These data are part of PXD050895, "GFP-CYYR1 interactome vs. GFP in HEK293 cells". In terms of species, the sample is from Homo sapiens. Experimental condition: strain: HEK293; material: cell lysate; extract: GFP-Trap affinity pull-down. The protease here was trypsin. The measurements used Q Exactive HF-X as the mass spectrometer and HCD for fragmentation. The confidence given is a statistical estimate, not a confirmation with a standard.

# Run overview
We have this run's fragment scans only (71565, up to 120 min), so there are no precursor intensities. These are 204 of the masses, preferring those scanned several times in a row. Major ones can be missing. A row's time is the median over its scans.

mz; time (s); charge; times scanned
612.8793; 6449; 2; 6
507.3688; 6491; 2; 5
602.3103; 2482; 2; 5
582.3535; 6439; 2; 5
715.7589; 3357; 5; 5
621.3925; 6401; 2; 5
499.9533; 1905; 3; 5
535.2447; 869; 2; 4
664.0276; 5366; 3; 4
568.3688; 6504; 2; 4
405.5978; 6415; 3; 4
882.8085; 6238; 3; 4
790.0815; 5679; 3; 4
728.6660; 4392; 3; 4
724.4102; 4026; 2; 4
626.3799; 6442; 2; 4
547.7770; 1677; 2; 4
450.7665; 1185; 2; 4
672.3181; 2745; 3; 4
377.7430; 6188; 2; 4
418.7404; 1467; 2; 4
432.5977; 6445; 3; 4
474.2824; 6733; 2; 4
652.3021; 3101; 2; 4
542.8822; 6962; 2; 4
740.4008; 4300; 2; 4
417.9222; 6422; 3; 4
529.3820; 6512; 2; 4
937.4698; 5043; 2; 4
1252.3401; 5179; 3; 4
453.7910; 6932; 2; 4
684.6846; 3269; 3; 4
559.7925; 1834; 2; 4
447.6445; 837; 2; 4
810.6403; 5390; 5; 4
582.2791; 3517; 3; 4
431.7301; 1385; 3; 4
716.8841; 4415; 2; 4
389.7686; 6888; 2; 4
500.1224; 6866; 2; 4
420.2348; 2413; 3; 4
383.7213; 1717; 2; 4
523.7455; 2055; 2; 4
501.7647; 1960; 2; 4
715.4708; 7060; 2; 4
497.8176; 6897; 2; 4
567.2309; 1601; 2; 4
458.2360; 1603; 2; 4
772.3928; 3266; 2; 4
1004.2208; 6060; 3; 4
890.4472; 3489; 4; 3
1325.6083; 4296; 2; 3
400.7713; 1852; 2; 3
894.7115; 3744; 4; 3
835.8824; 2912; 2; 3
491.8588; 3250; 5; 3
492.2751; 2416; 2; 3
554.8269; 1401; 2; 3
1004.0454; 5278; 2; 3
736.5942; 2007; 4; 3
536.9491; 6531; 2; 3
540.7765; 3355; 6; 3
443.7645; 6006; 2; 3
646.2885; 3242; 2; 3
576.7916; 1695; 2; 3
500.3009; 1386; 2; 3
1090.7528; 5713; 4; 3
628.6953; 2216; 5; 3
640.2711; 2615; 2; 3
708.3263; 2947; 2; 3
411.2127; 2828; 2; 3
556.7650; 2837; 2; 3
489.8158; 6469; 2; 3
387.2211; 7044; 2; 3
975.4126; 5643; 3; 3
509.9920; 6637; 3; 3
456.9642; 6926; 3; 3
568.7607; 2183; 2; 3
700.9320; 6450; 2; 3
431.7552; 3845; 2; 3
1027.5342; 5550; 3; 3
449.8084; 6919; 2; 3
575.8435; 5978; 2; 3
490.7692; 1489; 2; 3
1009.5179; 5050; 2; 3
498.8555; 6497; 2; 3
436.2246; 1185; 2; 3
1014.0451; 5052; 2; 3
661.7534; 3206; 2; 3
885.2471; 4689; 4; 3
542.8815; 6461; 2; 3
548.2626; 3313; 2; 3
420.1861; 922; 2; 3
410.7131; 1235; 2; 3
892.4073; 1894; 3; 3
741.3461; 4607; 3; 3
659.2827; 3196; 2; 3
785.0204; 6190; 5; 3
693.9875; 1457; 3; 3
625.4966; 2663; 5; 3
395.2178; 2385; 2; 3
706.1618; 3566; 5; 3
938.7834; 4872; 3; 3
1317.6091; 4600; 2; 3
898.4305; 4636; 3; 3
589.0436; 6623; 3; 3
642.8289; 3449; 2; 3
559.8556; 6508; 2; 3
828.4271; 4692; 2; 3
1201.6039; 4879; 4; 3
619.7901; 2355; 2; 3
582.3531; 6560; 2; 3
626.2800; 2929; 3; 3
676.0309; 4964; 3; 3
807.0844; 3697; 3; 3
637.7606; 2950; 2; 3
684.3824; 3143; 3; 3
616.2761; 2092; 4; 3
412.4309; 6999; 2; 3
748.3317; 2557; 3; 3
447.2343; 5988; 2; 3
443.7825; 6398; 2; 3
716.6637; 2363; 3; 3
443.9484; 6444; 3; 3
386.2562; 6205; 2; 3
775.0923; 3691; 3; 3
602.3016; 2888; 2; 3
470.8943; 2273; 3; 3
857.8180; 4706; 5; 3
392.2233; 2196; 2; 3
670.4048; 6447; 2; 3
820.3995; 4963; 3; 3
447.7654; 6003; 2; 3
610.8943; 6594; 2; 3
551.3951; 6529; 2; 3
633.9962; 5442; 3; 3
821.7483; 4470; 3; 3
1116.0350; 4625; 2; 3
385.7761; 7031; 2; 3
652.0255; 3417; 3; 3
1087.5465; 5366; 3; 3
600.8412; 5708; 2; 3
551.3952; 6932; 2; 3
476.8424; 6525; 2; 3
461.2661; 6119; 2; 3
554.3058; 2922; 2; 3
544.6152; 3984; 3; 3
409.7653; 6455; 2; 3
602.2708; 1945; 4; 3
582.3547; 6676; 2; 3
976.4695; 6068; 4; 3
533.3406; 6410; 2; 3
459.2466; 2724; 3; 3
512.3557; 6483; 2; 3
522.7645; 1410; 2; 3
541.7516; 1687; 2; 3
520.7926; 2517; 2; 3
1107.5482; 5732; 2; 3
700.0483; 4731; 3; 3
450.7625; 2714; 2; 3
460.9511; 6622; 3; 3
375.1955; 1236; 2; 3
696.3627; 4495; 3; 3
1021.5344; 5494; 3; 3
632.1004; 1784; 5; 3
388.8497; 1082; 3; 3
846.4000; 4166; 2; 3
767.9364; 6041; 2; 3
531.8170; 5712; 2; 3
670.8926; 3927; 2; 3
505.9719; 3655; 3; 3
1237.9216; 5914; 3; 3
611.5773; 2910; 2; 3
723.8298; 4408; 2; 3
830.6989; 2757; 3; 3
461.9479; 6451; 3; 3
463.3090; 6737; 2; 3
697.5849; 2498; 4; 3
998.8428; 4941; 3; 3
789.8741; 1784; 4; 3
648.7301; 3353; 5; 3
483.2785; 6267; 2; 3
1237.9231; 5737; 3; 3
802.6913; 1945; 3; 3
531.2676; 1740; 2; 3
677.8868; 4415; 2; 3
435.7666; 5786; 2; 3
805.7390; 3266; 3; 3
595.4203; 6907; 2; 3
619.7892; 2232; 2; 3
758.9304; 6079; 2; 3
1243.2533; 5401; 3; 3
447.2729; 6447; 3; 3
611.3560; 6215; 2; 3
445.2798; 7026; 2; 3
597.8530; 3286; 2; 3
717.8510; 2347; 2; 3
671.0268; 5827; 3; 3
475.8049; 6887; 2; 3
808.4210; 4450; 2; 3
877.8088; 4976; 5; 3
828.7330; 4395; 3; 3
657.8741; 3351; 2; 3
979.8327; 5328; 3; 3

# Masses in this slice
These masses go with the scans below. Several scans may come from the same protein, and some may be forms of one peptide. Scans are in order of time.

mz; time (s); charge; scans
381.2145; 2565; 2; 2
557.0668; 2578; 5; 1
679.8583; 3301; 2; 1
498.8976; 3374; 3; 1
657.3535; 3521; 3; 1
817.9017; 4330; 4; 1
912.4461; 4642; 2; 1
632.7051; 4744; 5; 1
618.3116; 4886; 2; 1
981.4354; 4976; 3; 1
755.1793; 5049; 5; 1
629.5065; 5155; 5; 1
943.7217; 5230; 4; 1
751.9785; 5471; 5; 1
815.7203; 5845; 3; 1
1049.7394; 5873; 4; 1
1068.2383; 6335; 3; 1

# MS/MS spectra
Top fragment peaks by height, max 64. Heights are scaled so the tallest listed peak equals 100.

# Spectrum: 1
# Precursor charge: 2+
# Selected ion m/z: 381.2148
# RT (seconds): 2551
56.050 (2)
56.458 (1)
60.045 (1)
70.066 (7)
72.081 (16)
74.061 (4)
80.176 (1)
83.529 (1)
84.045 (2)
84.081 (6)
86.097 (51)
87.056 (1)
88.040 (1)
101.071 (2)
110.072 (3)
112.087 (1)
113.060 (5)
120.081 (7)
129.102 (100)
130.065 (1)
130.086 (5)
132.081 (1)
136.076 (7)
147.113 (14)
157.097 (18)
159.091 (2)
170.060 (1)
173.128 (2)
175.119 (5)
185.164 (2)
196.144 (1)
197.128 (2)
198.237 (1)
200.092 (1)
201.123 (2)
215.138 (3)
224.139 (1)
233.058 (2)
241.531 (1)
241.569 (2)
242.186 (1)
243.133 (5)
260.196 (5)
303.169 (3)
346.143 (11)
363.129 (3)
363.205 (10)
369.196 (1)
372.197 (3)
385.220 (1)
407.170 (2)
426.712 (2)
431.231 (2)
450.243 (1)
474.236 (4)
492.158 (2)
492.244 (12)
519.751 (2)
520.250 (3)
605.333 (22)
Fragment matches: y1 +K = 147.113, y2 +L = 260.196, y3 +C = 363.205, y4 +E = 492.244, y5 +I = 605.333, y5(2+) = 303.169, b2 +GV = 157.097, y1-17 = 130.086, y4-18 = 474.236, a2 = 129.102, a3 = 242.186, int IE-28 = 215.138, int EC = 233.058, int IE = 243.133, int IEC = 346.143, immonium V = 72.081, immonium E-18 = 84.045, immonium K-17 = 84.081, immonium L/I = 86.097
Proposed peptide: GVIECLK
Confidence: 99%
Competing matches: n/a
Protein: Isocitrate dehydrogenase [NAD] subunit beta, mitochondrial (IDH3B, O43837)

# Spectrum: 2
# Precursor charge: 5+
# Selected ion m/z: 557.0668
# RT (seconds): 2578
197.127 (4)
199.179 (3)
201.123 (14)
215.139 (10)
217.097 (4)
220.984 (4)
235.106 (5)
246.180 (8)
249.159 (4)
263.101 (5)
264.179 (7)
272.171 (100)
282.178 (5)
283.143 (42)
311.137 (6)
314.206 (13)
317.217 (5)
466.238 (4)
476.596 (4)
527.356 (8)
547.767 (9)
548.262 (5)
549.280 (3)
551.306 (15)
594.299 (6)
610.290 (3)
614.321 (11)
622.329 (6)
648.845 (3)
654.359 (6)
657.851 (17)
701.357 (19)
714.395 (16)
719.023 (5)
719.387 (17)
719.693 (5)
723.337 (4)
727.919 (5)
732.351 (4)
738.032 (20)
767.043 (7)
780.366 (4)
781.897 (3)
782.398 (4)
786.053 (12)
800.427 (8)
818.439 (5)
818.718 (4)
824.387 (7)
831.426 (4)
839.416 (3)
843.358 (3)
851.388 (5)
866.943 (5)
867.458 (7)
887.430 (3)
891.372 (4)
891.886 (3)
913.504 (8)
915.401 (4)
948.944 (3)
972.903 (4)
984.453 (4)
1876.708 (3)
Fragment matches: y2 +VK = 246.180, y3 +A = 317.217, y5 +PL = 527.356, y5(2+) = 264.179, y11(2+) = 648.845, y13(2+) +EH = 781.897, y14(2+) +V = 831.426, y15(2+) +A = 866.943, y19(3+) = 719.023, y20(3+) +G = 738.032, y21(3+) +S = 767.043, y22(3+) +G = 786.053, y23(3+) +D = 824.387, b2 +YF = 311.137, a2 = 283.143, int PLA = 282.178, y13(2+) isotope = 782.398
Proposed peptide: YFDGSGGNNHAVEHYRETGYPLAVK
Confidence: 99%
Competing matches: n/a
Protein: Ubiquitin carboxyl-terminal hydrolase 5 (USP5, P45974)
Apparently also in the isolation window: SILVSPTGPSR/2 at m/z 557.32, with b2 = 201.123, b3 = 314.206, y6 = 614.321, y7 = 701.357, y8 = 800.427, y9 = 913.504

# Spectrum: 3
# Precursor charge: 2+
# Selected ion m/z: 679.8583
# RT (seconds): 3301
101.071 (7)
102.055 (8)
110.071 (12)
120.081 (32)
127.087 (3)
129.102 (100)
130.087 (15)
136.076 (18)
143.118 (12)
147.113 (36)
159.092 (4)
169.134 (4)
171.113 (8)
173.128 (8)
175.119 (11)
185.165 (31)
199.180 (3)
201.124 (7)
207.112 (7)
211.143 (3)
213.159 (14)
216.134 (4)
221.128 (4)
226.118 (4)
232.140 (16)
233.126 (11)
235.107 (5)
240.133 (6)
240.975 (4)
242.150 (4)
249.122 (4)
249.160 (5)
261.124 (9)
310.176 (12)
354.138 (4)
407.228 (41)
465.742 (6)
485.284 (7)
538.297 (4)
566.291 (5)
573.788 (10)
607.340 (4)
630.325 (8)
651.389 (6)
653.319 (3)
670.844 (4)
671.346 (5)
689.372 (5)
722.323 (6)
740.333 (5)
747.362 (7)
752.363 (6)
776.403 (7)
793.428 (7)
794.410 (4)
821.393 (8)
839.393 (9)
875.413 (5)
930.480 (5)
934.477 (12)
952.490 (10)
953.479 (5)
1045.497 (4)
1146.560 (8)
Fragment matches: y1 +K = 147.113, y2 +Y = 310.176, y3 +P = 407.228, y5 +SI = 607.340, y6 +W = 793.428, y7 +H = 930.480, y7(2+) = 465.742, y8 +D = 1045.497, y9 +T = 1146.560, y9(2+) = 573.788, y10(2+) +L = 630.325, b2 +VL = 213.159, b5 +TDH = 566.291, b6 +W = 752.363, b7 +S = 839.393, b8 +I = 952.490, y1-18 = 129.102, y1-17 = 130.087, y6-17 = 776.403, b7-18 = 821.393, b8-18 = 934.477, a2 = 185.165, a5 = 538.297, parent-18(2+) = 670.844, parent-17(2+) = 671.346, int SI-28 = 173.128, int SI = 201.124, int IP = 211.143, int PY-28 = 233.126, int PY = 261.124, int TDH = 354.138, immonium H = 110.071, immonium Y = 136.076, immonium W = 159.092
Proposed peptide: VLTDHWSIPYK
Confidence: 99%
Competing matches: n/a
Protein: Ubiquitin carboxyl-terminal hydrolase 24 (USP24, Q9UPU5)

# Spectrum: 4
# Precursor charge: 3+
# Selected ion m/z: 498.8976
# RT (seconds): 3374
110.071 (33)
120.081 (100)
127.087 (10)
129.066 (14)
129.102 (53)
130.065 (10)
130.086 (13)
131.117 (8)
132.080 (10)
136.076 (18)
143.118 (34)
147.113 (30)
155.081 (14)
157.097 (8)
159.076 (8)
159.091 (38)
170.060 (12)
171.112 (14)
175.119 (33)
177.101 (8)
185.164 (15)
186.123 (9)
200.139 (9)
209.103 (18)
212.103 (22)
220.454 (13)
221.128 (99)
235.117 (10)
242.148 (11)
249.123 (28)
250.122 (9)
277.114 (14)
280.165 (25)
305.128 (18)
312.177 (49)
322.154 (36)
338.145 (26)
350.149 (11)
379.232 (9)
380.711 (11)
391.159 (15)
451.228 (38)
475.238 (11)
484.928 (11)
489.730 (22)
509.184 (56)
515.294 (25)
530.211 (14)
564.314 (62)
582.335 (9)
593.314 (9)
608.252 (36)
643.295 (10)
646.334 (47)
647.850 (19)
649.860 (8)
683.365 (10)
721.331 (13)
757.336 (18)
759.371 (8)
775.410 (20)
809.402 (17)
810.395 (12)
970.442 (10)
Fragment matches: y1 +R = 175.119, y2 +H = 312.177, y4 +CD = 530.211, y5 +L = 643.295, y5(2+) = 322.154, y6 +N = 757.336, y8 +NV = 970.442, b2 +TF = 249.123, b6-17 = 721.331, a2 = 221.128, int FEN = 391.159, immonium H = 110.071, immonium F = 120.081
Proposed peptide: TFFENVNLCDHR
Confidence: 99%
Competing matches: n/a
Protein: Ubiquitin carboxyl-terminal hydrolase 24 (USP24, Q9UPU5)

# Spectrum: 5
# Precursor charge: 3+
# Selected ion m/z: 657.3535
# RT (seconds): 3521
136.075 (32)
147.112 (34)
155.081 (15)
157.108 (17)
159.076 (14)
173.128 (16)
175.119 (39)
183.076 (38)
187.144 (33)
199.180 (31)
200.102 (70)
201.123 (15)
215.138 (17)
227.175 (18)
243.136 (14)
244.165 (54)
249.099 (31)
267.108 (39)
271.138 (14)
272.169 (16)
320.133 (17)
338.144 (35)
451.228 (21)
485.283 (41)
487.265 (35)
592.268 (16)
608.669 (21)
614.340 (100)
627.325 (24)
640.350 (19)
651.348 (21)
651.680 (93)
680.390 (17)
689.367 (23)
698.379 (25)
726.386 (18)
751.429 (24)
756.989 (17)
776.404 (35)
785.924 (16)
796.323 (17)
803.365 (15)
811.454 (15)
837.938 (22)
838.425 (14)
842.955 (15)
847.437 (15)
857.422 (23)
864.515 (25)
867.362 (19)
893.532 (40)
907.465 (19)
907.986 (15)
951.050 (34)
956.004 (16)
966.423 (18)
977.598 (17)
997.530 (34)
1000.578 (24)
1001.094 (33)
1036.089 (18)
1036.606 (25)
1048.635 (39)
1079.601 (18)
Fragment matches: y8(2+) = 487.265, y15(2+) = 842.955, y16(2+) +E = 907.465, b6 = 698.379, b7 +L = 811.454, b9 +GE = 997.530, y5-17 = 627.325, y6-17 = 726.386, y7-17 = 857.422, b14-18(2+) = 776.404, parent-18(3+) = 651.348, parent-17(3+) = 651.680
Proposed peptide: REVLEALGEVMVSRPRE
Confidence: 90%
Competing matches: n/a
Protein: ATP-binding cassette sub-family F member 1 (ABCF1, Q8NE71)

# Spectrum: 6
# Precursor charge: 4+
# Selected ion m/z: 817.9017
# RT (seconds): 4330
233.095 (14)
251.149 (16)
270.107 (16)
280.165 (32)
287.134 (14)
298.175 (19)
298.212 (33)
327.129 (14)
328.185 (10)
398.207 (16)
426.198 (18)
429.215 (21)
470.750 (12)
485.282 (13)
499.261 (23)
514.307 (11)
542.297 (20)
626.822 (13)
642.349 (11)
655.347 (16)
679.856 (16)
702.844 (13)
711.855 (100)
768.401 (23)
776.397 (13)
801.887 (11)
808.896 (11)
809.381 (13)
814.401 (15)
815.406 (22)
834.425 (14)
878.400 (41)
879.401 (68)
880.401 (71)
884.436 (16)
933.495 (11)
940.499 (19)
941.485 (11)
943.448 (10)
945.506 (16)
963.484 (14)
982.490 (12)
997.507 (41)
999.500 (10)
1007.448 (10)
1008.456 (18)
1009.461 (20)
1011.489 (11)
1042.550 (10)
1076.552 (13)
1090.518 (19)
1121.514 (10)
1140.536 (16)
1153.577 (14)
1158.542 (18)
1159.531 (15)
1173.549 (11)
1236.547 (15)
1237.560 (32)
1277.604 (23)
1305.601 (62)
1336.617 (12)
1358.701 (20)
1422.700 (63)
Fragment matches: y8 = 940.499, y8(2+) = 470.750, y9 +G = 997.507, y9(2+) = 499.261, y14 = 1422.700, y14(2+) = 711.855, y15(2+) +L = 768.401, y17(2+) +TM = 884.436, y19(2+) +PV = 982.490, y19(3+) = 655.347, b3 +SQA = 287.134, b11 = 1158.542, b12 +F = 1305.601, b15(2+) +PVT = 801.887, y14-64 = 1358.701, y14-64(2+) = 679.856, y14-18(2+) = 702.844, b3-17 = 270.107, b11-18 = 1140.536, b18-18(2+) = 963.484, a12 = 1277.604, int PVT-18 = 280.165, int PVT = 298.175, int PGDG = 327.129, int PGDGV = 426.198, int PVTM = 429.215, int PVTML = 542.297
Proposed peptide: SQAEDVRVEGSFPVTMLPGDGVGPELM(ox)HAVK
Confidence: 90%
Competing matches: n/a
Protein: Isocitrate dehydrogenase [NAD] subunit beta, mitochondrial (IDH3B, O43837)

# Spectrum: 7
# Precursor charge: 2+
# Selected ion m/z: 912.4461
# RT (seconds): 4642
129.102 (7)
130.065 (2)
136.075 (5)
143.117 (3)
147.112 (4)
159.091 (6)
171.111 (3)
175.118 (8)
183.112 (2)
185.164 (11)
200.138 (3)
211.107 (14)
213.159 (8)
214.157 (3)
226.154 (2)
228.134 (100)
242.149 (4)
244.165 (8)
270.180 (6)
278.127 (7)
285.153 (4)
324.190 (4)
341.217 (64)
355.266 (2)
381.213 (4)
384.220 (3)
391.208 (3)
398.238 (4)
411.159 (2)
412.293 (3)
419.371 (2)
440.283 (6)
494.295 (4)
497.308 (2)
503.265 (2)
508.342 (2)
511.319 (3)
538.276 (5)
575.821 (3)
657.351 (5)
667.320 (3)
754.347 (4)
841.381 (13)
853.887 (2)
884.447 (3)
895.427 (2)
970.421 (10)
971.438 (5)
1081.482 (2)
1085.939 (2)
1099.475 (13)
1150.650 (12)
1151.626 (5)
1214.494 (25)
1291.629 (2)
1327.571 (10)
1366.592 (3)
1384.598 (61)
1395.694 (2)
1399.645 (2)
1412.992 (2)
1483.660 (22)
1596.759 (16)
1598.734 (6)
Fragment matches: y1 +R = 175.118, y2 +C = 278.127, y3 +I = 391.208, y4 +F = 538.276, y5 +E = 667.320, y6 +S = 754.347, y7 +S = 841.381, y8 +E = 970.421, y9 +E = 1099.475, y10 +D = 1214.494, y11 +L = 1327.571, y12 +G = 1384.598, y13 +V = 1483.660, y14 +L = 1596.759, b2 +VQ = 228.134, b3 +L = 341.217, b4 +V = 440.283, b5 +G = 497.308, y12-18 = 1366.592, b2-17 = 211.107, b3-17 = 324.190, a2 = 200.138, a4 = 412.293, int GL-28 = 143.117, int GL = 171.111, int LV-28 = 185.164, int LV = 213.159, int QL = 242.149, int LVG = 270.180, int QLVG = 398.238
Proposed peptide: VQLVGLDEESSEFICR
Confidence: 99%
Competing matches: n/a
Protein: DDB1- and CUL4-associated factor 7 (DCAF7, P61962)

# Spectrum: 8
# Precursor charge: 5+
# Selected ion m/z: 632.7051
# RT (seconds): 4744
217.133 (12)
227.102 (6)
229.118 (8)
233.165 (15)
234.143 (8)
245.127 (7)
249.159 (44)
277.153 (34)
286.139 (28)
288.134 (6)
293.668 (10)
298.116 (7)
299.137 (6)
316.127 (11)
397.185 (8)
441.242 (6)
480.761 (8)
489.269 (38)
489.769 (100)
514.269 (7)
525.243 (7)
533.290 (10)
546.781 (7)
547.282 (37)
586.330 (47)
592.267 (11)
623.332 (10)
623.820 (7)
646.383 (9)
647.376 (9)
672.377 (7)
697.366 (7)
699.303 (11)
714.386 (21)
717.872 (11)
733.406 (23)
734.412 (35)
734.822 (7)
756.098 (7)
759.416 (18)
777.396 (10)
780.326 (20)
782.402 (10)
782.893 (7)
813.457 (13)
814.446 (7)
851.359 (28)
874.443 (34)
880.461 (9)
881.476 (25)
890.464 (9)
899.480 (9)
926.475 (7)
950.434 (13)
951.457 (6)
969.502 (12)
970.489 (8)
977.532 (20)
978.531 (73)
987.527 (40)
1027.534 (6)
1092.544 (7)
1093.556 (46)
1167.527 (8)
Fragment matches: y6 = 777.396, y7 +L = 890.464, y8 +H = 1027.534, y8(2+) = 514.269, y11(2+) +FFL = 717.872, y12(2+) +E = 782.402, b12(2+) = 699.303, b13(2+) +A = 734.822
Proposed peptide: GHPEFSTNRQQDAQEFFLHLINM(ox)VER
Confidence: 90%
Competing matches: n/a
Protein: Ubiquitin carboxyl-terminal hydrolase 5 (USP5, P45974)
Apparently also in the isolation window: GIDPFSLDALSK/2 at m/z 631.84, with y2 = 234.143, b3 = 286.139, y5 = 533.290, y7 = 733.406, y10 = 1092.544

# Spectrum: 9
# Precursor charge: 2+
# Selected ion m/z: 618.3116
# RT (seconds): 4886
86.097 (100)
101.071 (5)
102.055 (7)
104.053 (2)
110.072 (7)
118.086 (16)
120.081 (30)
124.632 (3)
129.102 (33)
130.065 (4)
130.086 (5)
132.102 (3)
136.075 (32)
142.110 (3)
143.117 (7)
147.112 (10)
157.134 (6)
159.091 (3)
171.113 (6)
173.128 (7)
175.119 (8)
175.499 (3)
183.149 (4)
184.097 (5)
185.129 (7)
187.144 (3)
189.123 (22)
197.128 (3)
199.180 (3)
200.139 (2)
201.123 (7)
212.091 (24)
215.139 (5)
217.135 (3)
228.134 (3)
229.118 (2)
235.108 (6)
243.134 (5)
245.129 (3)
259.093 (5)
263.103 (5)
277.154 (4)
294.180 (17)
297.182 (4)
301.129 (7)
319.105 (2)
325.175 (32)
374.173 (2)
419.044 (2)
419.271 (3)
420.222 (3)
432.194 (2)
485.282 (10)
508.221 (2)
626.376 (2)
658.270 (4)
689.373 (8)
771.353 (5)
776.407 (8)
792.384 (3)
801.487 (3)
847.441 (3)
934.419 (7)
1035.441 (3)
Fragment matches: y1 +V = 118.086, y2 +A = 189.123, b2 +LE = 243.134, b6 = 658.270, b7 +L = 771.353, b8 +Y = 934.419, y2-18 = 171.113, a2 = 215.139, immonium L/I = 86.097, immonium E = 102.055, immonium Y = 136.075
Proposed peptide: LEENGDLYLAV
Confidence: 99%
Competing matches: n/a
Protein: WD repeat-containing protein 41 (WDR41, Q9HAD4)

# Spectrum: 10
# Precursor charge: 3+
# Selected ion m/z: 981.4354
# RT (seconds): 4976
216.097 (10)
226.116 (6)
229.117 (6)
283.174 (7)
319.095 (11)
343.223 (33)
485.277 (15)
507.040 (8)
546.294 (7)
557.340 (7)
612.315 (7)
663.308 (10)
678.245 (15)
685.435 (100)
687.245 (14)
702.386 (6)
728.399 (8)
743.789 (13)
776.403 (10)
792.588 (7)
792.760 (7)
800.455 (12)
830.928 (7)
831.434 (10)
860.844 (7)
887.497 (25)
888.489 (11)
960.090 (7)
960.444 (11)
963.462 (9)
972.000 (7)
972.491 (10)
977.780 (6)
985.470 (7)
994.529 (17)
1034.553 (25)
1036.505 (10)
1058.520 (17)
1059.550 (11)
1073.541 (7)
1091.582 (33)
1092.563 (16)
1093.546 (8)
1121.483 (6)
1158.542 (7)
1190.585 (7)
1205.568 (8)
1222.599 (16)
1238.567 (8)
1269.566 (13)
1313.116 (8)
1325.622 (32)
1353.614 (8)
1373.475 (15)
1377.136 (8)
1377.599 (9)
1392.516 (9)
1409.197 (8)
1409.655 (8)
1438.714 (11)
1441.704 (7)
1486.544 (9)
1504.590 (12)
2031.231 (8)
Fragment matches: y6 = 685.435, y6(2+) = 343.223, y7 +D = 800.455, y8 +S = 887.497, y9 +F = 1034.553, y10 +G = 1091.582, y10(2+) = 546.294, y12 +CM = 1325.622, y13 +L = 1438.714, y14(2+) +L = 776.403, y24(2+) = 1377.136, b2 +(ac)-M(ox)E = 319.095, b12 = 1504.590, b14(2+) +LC = 860.844, b11-18(2+) = 687.245, b12-18(2+) = 743.789
Proposed peptide: (ac)-M(ox)ESEEEQHMTTLLCMGFSDPATIRK
Confidence: 85%
Competing matches: n/a
Protein: Ubiquitin carboxyl-terminal hydrolase 24 (USP24, Q9UPU5)

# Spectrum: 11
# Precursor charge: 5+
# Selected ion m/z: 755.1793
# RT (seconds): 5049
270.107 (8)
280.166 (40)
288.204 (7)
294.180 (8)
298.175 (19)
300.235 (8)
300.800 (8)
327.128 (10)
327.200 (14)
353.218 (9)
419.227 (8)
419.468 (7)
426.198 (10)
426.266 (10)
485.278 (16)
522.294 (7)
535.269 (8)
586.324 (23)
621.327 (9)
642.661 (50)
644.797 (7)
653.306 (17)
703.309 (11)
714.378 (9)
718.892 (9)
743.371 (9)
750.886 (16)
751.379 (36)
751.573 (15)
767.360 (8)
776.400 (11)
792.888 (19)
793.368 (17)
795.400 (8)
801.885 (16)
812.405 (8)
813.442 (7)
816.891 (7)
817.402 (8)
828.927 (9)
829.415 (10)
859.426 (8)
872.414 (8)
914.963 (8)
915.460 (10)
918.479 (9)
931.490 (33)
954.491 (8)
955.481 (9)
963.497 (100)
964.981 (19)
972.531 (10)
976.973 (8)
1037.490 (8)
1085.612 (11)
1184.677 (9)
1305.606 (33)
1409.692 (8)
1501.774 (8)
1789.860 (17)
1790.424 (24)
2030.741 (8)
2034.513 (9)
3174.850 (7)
Compared with scan 6, this peptide measures about 503.28 Da heavier. Recurring here: scan 6's b12 and b15(2+). Moved by the same mass, divided by the ion's charge: scan 6's y9(2+) to 750.886 (y13(2+) here), y14(2+) to 963.497 (y18(2+) here).
Fragment matches: y2 +FK = 294.180, y4 +EV = 522.294, y13(2+) = 750.886, y15(2+) +GV = 828.927, y17(2+) +GD = 914.963, y18(2+) +P = 963.497, y18(3+) = 642.661, b12 = 1305.606, b12(2+) = 653.306, b14(2+) +PV = 751.379, b15(2+) +T = 801.885, y13-64(2+) = 718.892, y18-64(2+) = 931.490, y18-18(2+) = 954.491, b3-17 = 270.107, b12-17(2+) = 644.797, b15-18(2+) = 792.888, b15-17(2+) = 793.368, parent-18(5+) = 751.573, int PVT-18 = 280.166, int PVT = 298.175, int PGDG = 327.128, int PGDGV = 426.198, y17(2+) isotope = 915.460
Proposed peptide: SQAEDVRVEGSFPVTMLPGDGVGPELM(ox)HAVKEVFK
Confidence: 90%
Competing matches: n/a
Protein: Isocitrate dehydrogenase [NAD] subunit beta, mitochondrial (IDH3B, O43837)

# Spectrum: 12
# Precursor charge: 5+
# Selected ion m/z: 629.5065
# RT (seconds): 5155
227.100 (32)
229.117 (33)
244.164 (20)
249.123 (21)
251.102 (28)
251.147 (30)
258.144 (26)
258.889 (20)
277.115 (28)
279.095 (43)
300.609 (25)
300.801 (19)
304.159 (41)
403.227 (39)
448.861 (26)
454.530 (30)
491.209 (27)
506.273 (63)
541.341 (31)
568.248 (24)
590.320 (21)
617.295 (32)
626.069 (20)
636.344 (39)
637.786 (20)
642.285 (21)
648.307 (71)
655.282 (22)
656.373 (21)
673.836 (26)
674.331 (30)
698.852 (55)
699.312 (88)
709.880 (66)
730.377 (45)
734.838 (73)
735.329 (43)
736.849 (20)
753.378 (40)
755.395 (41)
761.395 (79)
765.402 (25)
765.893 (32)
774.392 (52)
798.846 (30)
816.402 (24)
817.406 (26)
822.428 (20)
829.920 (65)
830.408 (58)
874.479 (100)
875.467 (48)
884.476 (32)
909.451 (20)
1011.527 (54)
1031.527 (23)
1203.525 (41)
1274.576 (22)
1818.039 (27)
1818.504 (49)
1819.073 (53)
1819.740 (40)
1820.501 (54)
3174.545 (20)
Against scan 8, this peptide measures about 15.99 Da lighter. Recurring here: that scan's b12(2+) and b13(2+). Shifted by that mass, divided by the ion's charge: that scan's y6 to 761.395, y7 to 874.479, y8 to 1011.527, y8(2+) to 506.273, y11(2+) to 709.880.
Fragment matches: y2 +ER = 304.159, y3 +V = 403.227, y5 +NM = 648.307, y6 +I = 761.395, y7 +L = 874.479, y8 +H = 1011.527, y8(2+) = 506.273, y10(2+) +FL = 636.344, y11(2+) +F = 709.880, y12(2+) +E = 774.392, y20(3+) = 830.408, b5 = 568.248, b6 +S = 655.282, b12(2+) = 699.312, b13(2+) +A = 734.838, b14(2+) +Q = 798.846, y12-18(2+) = 765.402, y12-17(2+) = 765.893, y13-17(2+) = 829.920, int PE = 227.100, int VE = 229.117, int EF-28 = 249.123, int LH = 251.147, int EF = 277.115
Proposed peptide: GHPEFSTNRQQDAQEFFLHLINMVER
Confidence: 99%
Competing matches: n/a
Protein: Ubiquitin carboxyl-terminal hydrolase 5 (USP5, P45974)

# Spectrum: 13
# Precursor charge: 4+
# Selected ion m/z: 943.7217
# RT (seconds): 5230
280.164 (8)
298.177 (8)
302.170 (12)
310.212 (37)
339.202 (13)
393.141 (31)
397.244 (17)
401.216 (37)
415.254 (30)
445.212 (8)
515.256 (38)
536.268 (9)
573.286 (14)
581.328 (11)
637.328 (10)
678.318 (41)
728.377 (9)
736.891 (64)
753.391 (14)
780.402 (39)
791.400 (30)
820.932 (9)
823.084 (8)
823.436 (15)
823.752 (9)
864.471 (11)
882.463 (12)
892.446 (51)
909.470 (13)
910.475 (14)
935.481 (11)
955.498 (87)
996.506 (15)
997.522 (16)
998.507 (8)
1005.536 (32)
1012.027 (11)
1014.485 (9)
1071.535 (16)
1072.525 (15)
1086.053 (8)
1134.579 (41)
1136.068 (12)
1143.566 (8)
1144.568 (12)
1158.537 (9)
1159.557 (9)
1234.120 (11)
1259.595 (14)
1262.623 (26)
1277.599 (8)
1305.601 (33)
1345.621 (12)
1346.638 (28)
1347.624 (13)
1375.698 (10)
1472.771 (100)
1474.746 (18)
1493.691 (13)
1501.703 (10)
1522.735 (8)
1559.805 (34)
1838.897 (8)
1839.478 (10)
Relative to scan 6, the neutral mass is about 503.28 Da heavier. Recurring here: that scan's b11 and b12. Shifted by that mass, divided by the ion's charge: scan 6's y17(2+) to 1136.068 (y21(2+) here), y19(2+) to 1234.120 (y23(2+) here).
Fragment matches: y15(2+) = 820.932, y18(2+) +PGD = 955.498, y18(3+) = 637.328, y19(2+) +L = 1012.027, y21(2+) +TM(ox) = 1136.068, y23(2+) +PV = 1234.120, y23(3+) = 823.084, b9 = 1014.485, b10(2+) +G = 536.268, b11 +S = 1158.537, b12 +F = 1305.601, b14 +PV = 1501.703, b22(2+) = 1144.568, b25-17(2+) = 1277.599
Proposed peptide: SQAEDVRVEGSFPVTM(ox)LPGDGVGPELMHAVKEVFK
Confidence: 90%
Competing matches: n/a
Protein: Isocitrate dehydrogenase [NAD] subunit beta, mitochondrial (IDH3B, O43837)
Apparently also in the isolation window: ITISPLQELTLYNPER/2 at m/z 944.01, with b4 = 415.254, y4 = 515.256, y5 = 678.318, y6 = 791.400, y7 = 892.446, y10 = 1262.623, y12 = 1472.771

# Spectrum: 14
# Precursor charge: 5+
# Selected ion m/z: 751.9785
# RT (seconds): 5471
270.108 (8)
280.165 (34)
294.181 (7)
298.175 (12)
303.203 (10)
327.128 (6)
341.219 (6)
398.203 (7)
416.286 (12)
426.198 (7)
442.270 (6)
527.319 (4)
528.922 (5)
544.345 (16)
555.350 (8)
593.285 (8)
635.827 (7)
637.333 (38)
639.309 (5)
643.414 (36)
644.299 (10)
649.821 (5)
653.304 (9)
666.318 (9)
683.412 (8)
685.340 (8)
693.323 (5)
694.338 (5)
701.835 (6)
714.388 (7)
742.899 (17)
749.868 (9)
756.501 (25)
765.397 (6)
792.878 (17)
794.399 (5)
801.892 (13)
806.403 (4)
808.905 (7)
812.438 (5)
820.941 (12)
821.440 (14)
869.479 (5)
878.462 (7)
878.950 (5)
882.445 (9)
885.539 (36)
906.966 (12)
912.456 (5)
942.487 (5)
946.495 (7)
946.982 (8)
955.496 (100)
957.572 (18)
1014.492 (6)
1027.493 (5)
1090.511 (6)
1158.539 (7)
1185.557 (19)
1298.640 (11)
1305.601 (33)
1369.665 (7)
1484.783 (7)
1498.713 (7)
Relative to scan 13, this peptide measures about 16.00 Da lighter. The peaks in common include that scan's b9, b11, b12, y15(2+), y18(2+) and y18(3+).
Fragment matches: y2 +FK = 294.181, y12(2+) = 714.388, y13 +G = 1484.783, y13(2+) = 742.899, y15(2+) +GV = 820.941, y16(2+) +D = 878.462, y17(2+) +G = 906.966, y18(2+) +P = 955.496, y18(3+) = 637.333, b9 = 1014.492, b11 +GS = 1158.539, b12 +F = 1305.601, b12(2+) = 653.304, b13(2+) +P = 701.835, b15(2+) +VT = 801.892, y15-17(2+) = 812.438, y18-18(2+) = 946.495, y18-17(2+) = 946.982, b3-17 = 270.108, b12-18(2+) = 644.299, b13-17(2+) = 693.323, b15-18(2+) = 792.878, int PVT-18 = 280.165, int PVT = 298.175, int PGDG = 327.128, int PGDGV = 426.198, y15(2+) isotope = 821.440
Proposed peptide: SQAEDVRVEGSFPVTMLPGDGVGPELMHAVKEVFK
Confidence: 90%
Competing matches: n/a
Protein: Isocitrate dehydrogenase [NAD] subunit beta, mitochondrial (IDH3B, O43837)

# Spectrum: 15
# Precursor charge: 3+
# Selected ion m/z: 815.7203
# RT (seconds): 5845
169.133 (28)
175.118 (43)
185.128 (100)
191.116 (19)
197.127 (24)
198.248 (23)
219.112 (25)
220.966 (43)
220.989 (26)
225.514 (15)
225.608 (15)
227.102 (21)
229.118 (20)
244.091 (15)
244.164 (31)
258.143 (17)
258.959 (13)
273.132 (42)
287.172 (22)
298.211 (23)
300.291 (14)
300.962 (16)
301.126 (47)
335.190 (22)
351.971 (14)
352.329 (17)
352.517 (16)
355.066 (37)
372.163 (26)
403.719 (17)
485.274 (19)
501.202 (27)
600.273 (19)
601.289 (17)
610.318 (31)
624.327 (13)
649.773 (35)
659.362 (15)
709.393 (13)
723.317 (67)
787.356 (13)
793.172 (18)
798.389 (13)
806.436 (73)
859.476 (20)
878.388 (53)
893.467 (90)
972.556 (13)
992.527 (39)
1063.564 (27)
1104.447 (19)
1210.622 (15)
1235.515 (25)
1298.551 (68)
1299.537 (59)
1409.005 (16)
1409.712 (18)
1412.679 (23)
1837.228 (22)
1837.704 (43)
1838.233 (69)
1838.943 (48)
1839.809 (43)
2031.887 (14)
Fragment matches: y5 = 610.318, y6 +V = 709.393, y7 +P = 806.436, y7(2+) = 403.719, y8 +S = 893.467, y9 +V = 992.527, y10 +A = 1063.564, y11 +F = 1210.622, b2 +NW = 301.126, b3 +A = 372.163, b4 +E = 501.202, b5 +V = 600.273, b10 = 1104.447, b11 +M = 1235.515, y2-17 = 258.143, a2 = 273.132, int GEG = 244.091
Proposed peptide: NWAEVFGEGNMFAVSPVSTFQK
Confidence: 99%
Competing matches: n/a
Protein: Ubiquitin carboxyl-terminal hydrolase 24 (USP24, Q9UPU5)

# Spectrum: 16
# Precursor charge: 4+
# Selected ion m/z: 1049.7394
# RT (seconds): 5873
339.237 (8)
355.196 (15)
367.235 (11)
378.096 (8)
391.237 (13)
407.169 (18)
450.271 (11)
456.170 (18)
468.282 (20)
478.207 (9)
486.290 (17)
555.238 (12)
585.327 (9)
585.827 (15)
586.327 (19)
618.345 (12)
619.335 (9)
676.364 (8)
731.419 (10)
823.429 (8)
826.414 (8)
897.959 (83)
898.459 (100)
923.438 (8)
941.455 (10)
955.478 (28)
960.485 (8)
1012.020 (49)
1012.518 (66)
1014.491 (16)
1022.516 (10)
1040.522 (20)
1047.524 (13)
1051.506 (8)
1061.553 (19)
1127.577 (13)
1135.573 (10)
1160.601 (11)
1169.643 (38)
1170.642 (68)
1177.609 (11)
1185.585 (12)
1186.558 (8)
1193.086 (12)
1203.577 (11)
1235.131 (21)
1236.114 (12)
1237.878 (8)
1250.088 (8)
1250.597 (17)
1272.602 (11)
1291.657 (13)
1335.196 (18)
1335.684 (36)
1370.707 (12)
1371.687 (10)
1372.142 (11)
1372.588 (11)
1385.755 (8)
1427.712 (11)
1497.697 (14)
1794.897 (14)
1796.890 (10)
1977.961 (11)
Fragment matches: y3 +MLK = 391.237, y6 +GID = 676.364, y7 +F = 823.429, y8 +H = 960.485, y9 +S = 1047.524, y10 +L = 1160.601, y16 = 1794.897, y16(2+) = 897.959, y17(2+) +D = 955.478, y18(2+) +L = 1012.020, y19(2+) +V = 1061.553, y22(2+) +DDM(ox) = 1250.088, y24(2+) +DE = 1372.142, b5 = 486.290, b10 = 941.455, b11 +V = 1040.522, b12 +Y = 1203.577, b4-18 = 367.235, b5-18 = 468.282, b10-18 = 923.438, b11-18 = 1022.516, b12-18 = 1185.585, b13-18 = 1272.602, int DDM(ox) = 378.096, int PDGAD = 456.170, int PDGADV = 555.238, y16(2+) isotope = 898.459, y18(2+) isotope = 1012.518, y22(2+) isotope = 1250.597
Proposed peptide: LGTITPDGADVYSYDEDDM(ox)VLDPSLAEHLSHFGIDMLK
Confidence: 90%
Competing matches: n/a
Protein: Ubiquitin carboxyl-terminal hydrolase 5 (USP5, P45974)
Apparently also in the isolation window: GYWASLDASTQTTHELTIPNNLIGCIIGR/3 at m/z 1048.86, with b3 = 407.169, b4 = 478.207, y7 = 731.419, y11 = 1169.643

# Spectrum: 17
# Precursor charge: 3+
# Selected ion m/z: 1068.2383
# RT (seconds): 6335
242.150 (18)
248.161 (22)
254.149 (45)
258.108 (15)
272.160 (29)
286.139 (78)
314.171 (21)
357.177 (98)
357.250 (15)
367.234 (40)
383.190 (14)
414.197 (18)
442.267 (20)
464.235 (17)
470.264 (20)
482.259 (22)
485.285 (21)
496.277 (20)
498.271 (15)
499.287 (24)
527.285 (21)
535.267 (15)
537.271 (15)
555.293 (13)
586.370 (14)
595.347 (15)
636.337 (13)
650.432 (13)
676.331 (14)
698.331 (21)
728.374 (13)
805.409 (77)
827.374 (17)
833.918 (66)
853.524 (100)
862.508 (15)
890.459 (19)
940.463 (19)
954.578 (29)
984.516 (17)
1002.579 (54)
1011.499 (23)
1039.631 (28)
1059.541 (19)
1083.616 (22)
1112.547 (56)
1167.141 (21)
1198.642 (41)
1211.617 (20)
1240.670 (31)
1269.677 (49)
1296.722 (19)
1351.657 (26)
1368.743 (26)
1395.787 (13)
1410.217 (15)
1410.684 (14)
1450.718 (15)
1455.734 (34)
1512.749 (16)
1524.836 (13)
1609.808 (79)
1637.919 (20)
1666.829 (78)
Fragment matches: y5 = 586.370, y8 +PAV = 853.524, y9 +T = 954.578, y10 +E = 1083.616, y11 +D = 1198.642, y12 +A = 1269.677, y13 +V = 1368.743, b3 +ALS = 272.160, b3-18 = 254.149, b4-18 = 367.234, int PPNIDV = 636.337
Proposed peptide: ALSIPPNIDVLLCEQEVVADETPAVQAVLR
Confidence: 90%
Competing matches: n/a
Protein: ATP-binding cassette sub-family F member 1 (ABCF1, Q8NE71)
Apparently also in the isolation window: DGLALGPGPFVTALEYATDTK/2 at m/z 1068.54, with y2 = 248.161, b3 = 286.139, b4 = 357.177, y4 = 464.235, b5 = 470.264, b6 = 527.285, y6 = 698.331, y7 = 827.374, y8 = 940.463, y9 = 1011.499, y10 = 1112.547, y11 = 1211.617, y13 = 1455.734, y14 = 1512.749, y15 = 1609.808, y16 = 1666.829

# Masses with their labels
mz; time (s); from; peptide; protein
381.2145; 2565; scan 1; GVIECLK; IDH3B
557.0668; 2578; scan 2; YFDGSGGNNHAVEHYRETGYPLAVK; USP5
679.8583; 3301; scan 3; VLTDHWSIPYK; USP24
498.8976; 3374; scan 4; TFFENVNLCDHR; USP24
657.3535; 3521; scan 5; REVLEALGEVMVSRPRE; ABCF1
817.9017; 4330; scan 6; SQAEDVRVEGSFPVTMLPGDGVGPELM(ox)HAVK; IDH3B
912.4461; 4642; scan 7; VQLVGLDEESSEFICR; DCAF7
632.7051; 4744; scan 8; GHPEFSTNRQQDAQEFFLHLINM(ox)VER; USP5
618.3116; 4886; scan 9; LEENGDLYLAV; WDR41
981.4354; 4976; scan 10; (ac)-M(ox)ESEEEQHMTTLLCMGFSDPATIRK; USP24
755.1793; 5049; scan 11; SQAEDVRVEGSFPVTMLPGDGVGPELM(ox)HAVKEVFK; IDH3B
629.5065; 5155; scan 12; GHPEFSTNRQQDAQEFFLHLINMVER; USP5
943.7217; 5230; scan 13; SQAEDVRVEGSFPVTM(ox)LPGDGVGPELMHAVKEVFK; IDH3B
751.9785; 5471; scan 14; SQAEDVRVEGSFPVTMLPGDGVGPELMHAVKEVFK; IDH3B
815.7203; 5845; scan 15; NWAEVFGEGNMFAVSPVSTFQK; USP24
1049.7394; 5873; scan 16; LGTITPDGADVYSYDEDDM(ox)VLDPSLAEHLSHFGIDMLK; USP5
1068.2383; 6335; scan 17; ALSIPPNIDVLLCEQEVVADETPAVQAVLR; ABCF1

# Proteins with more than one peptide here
- Scans 1, 6, 11, 13 and 14: 3 peptides of Isocitrate dehydrogenase [NAD] subunit beta, mitochondrial (IDH3B, O43837). These scans cover residues 38-72 and 181-187 of its 385 residues.
- Scans 2, 8, 12 and 16: 3 peptides of Ubiquitin carboxyl-terminal hydrolase 5 (USP5, P45974). These scans cover residues 223-285 and 424-449 of its 858 residues.
- Scans 3, 4, 10 and 15: 4 peptides of Ubiquitin carboxyl-terminal hydrolase 24 (USP24, Q9UPU5). These scans cover residues 1-25, 135-145, 254-275 and 794-805 of its 2620 residues.
- Scans 5 and 17: 2 peptides of ATP-binding cassette sub-family F member 1 (ABCF1, Q8NE71). These scans cover residues 353-382 and 829-845 of its 845 residues.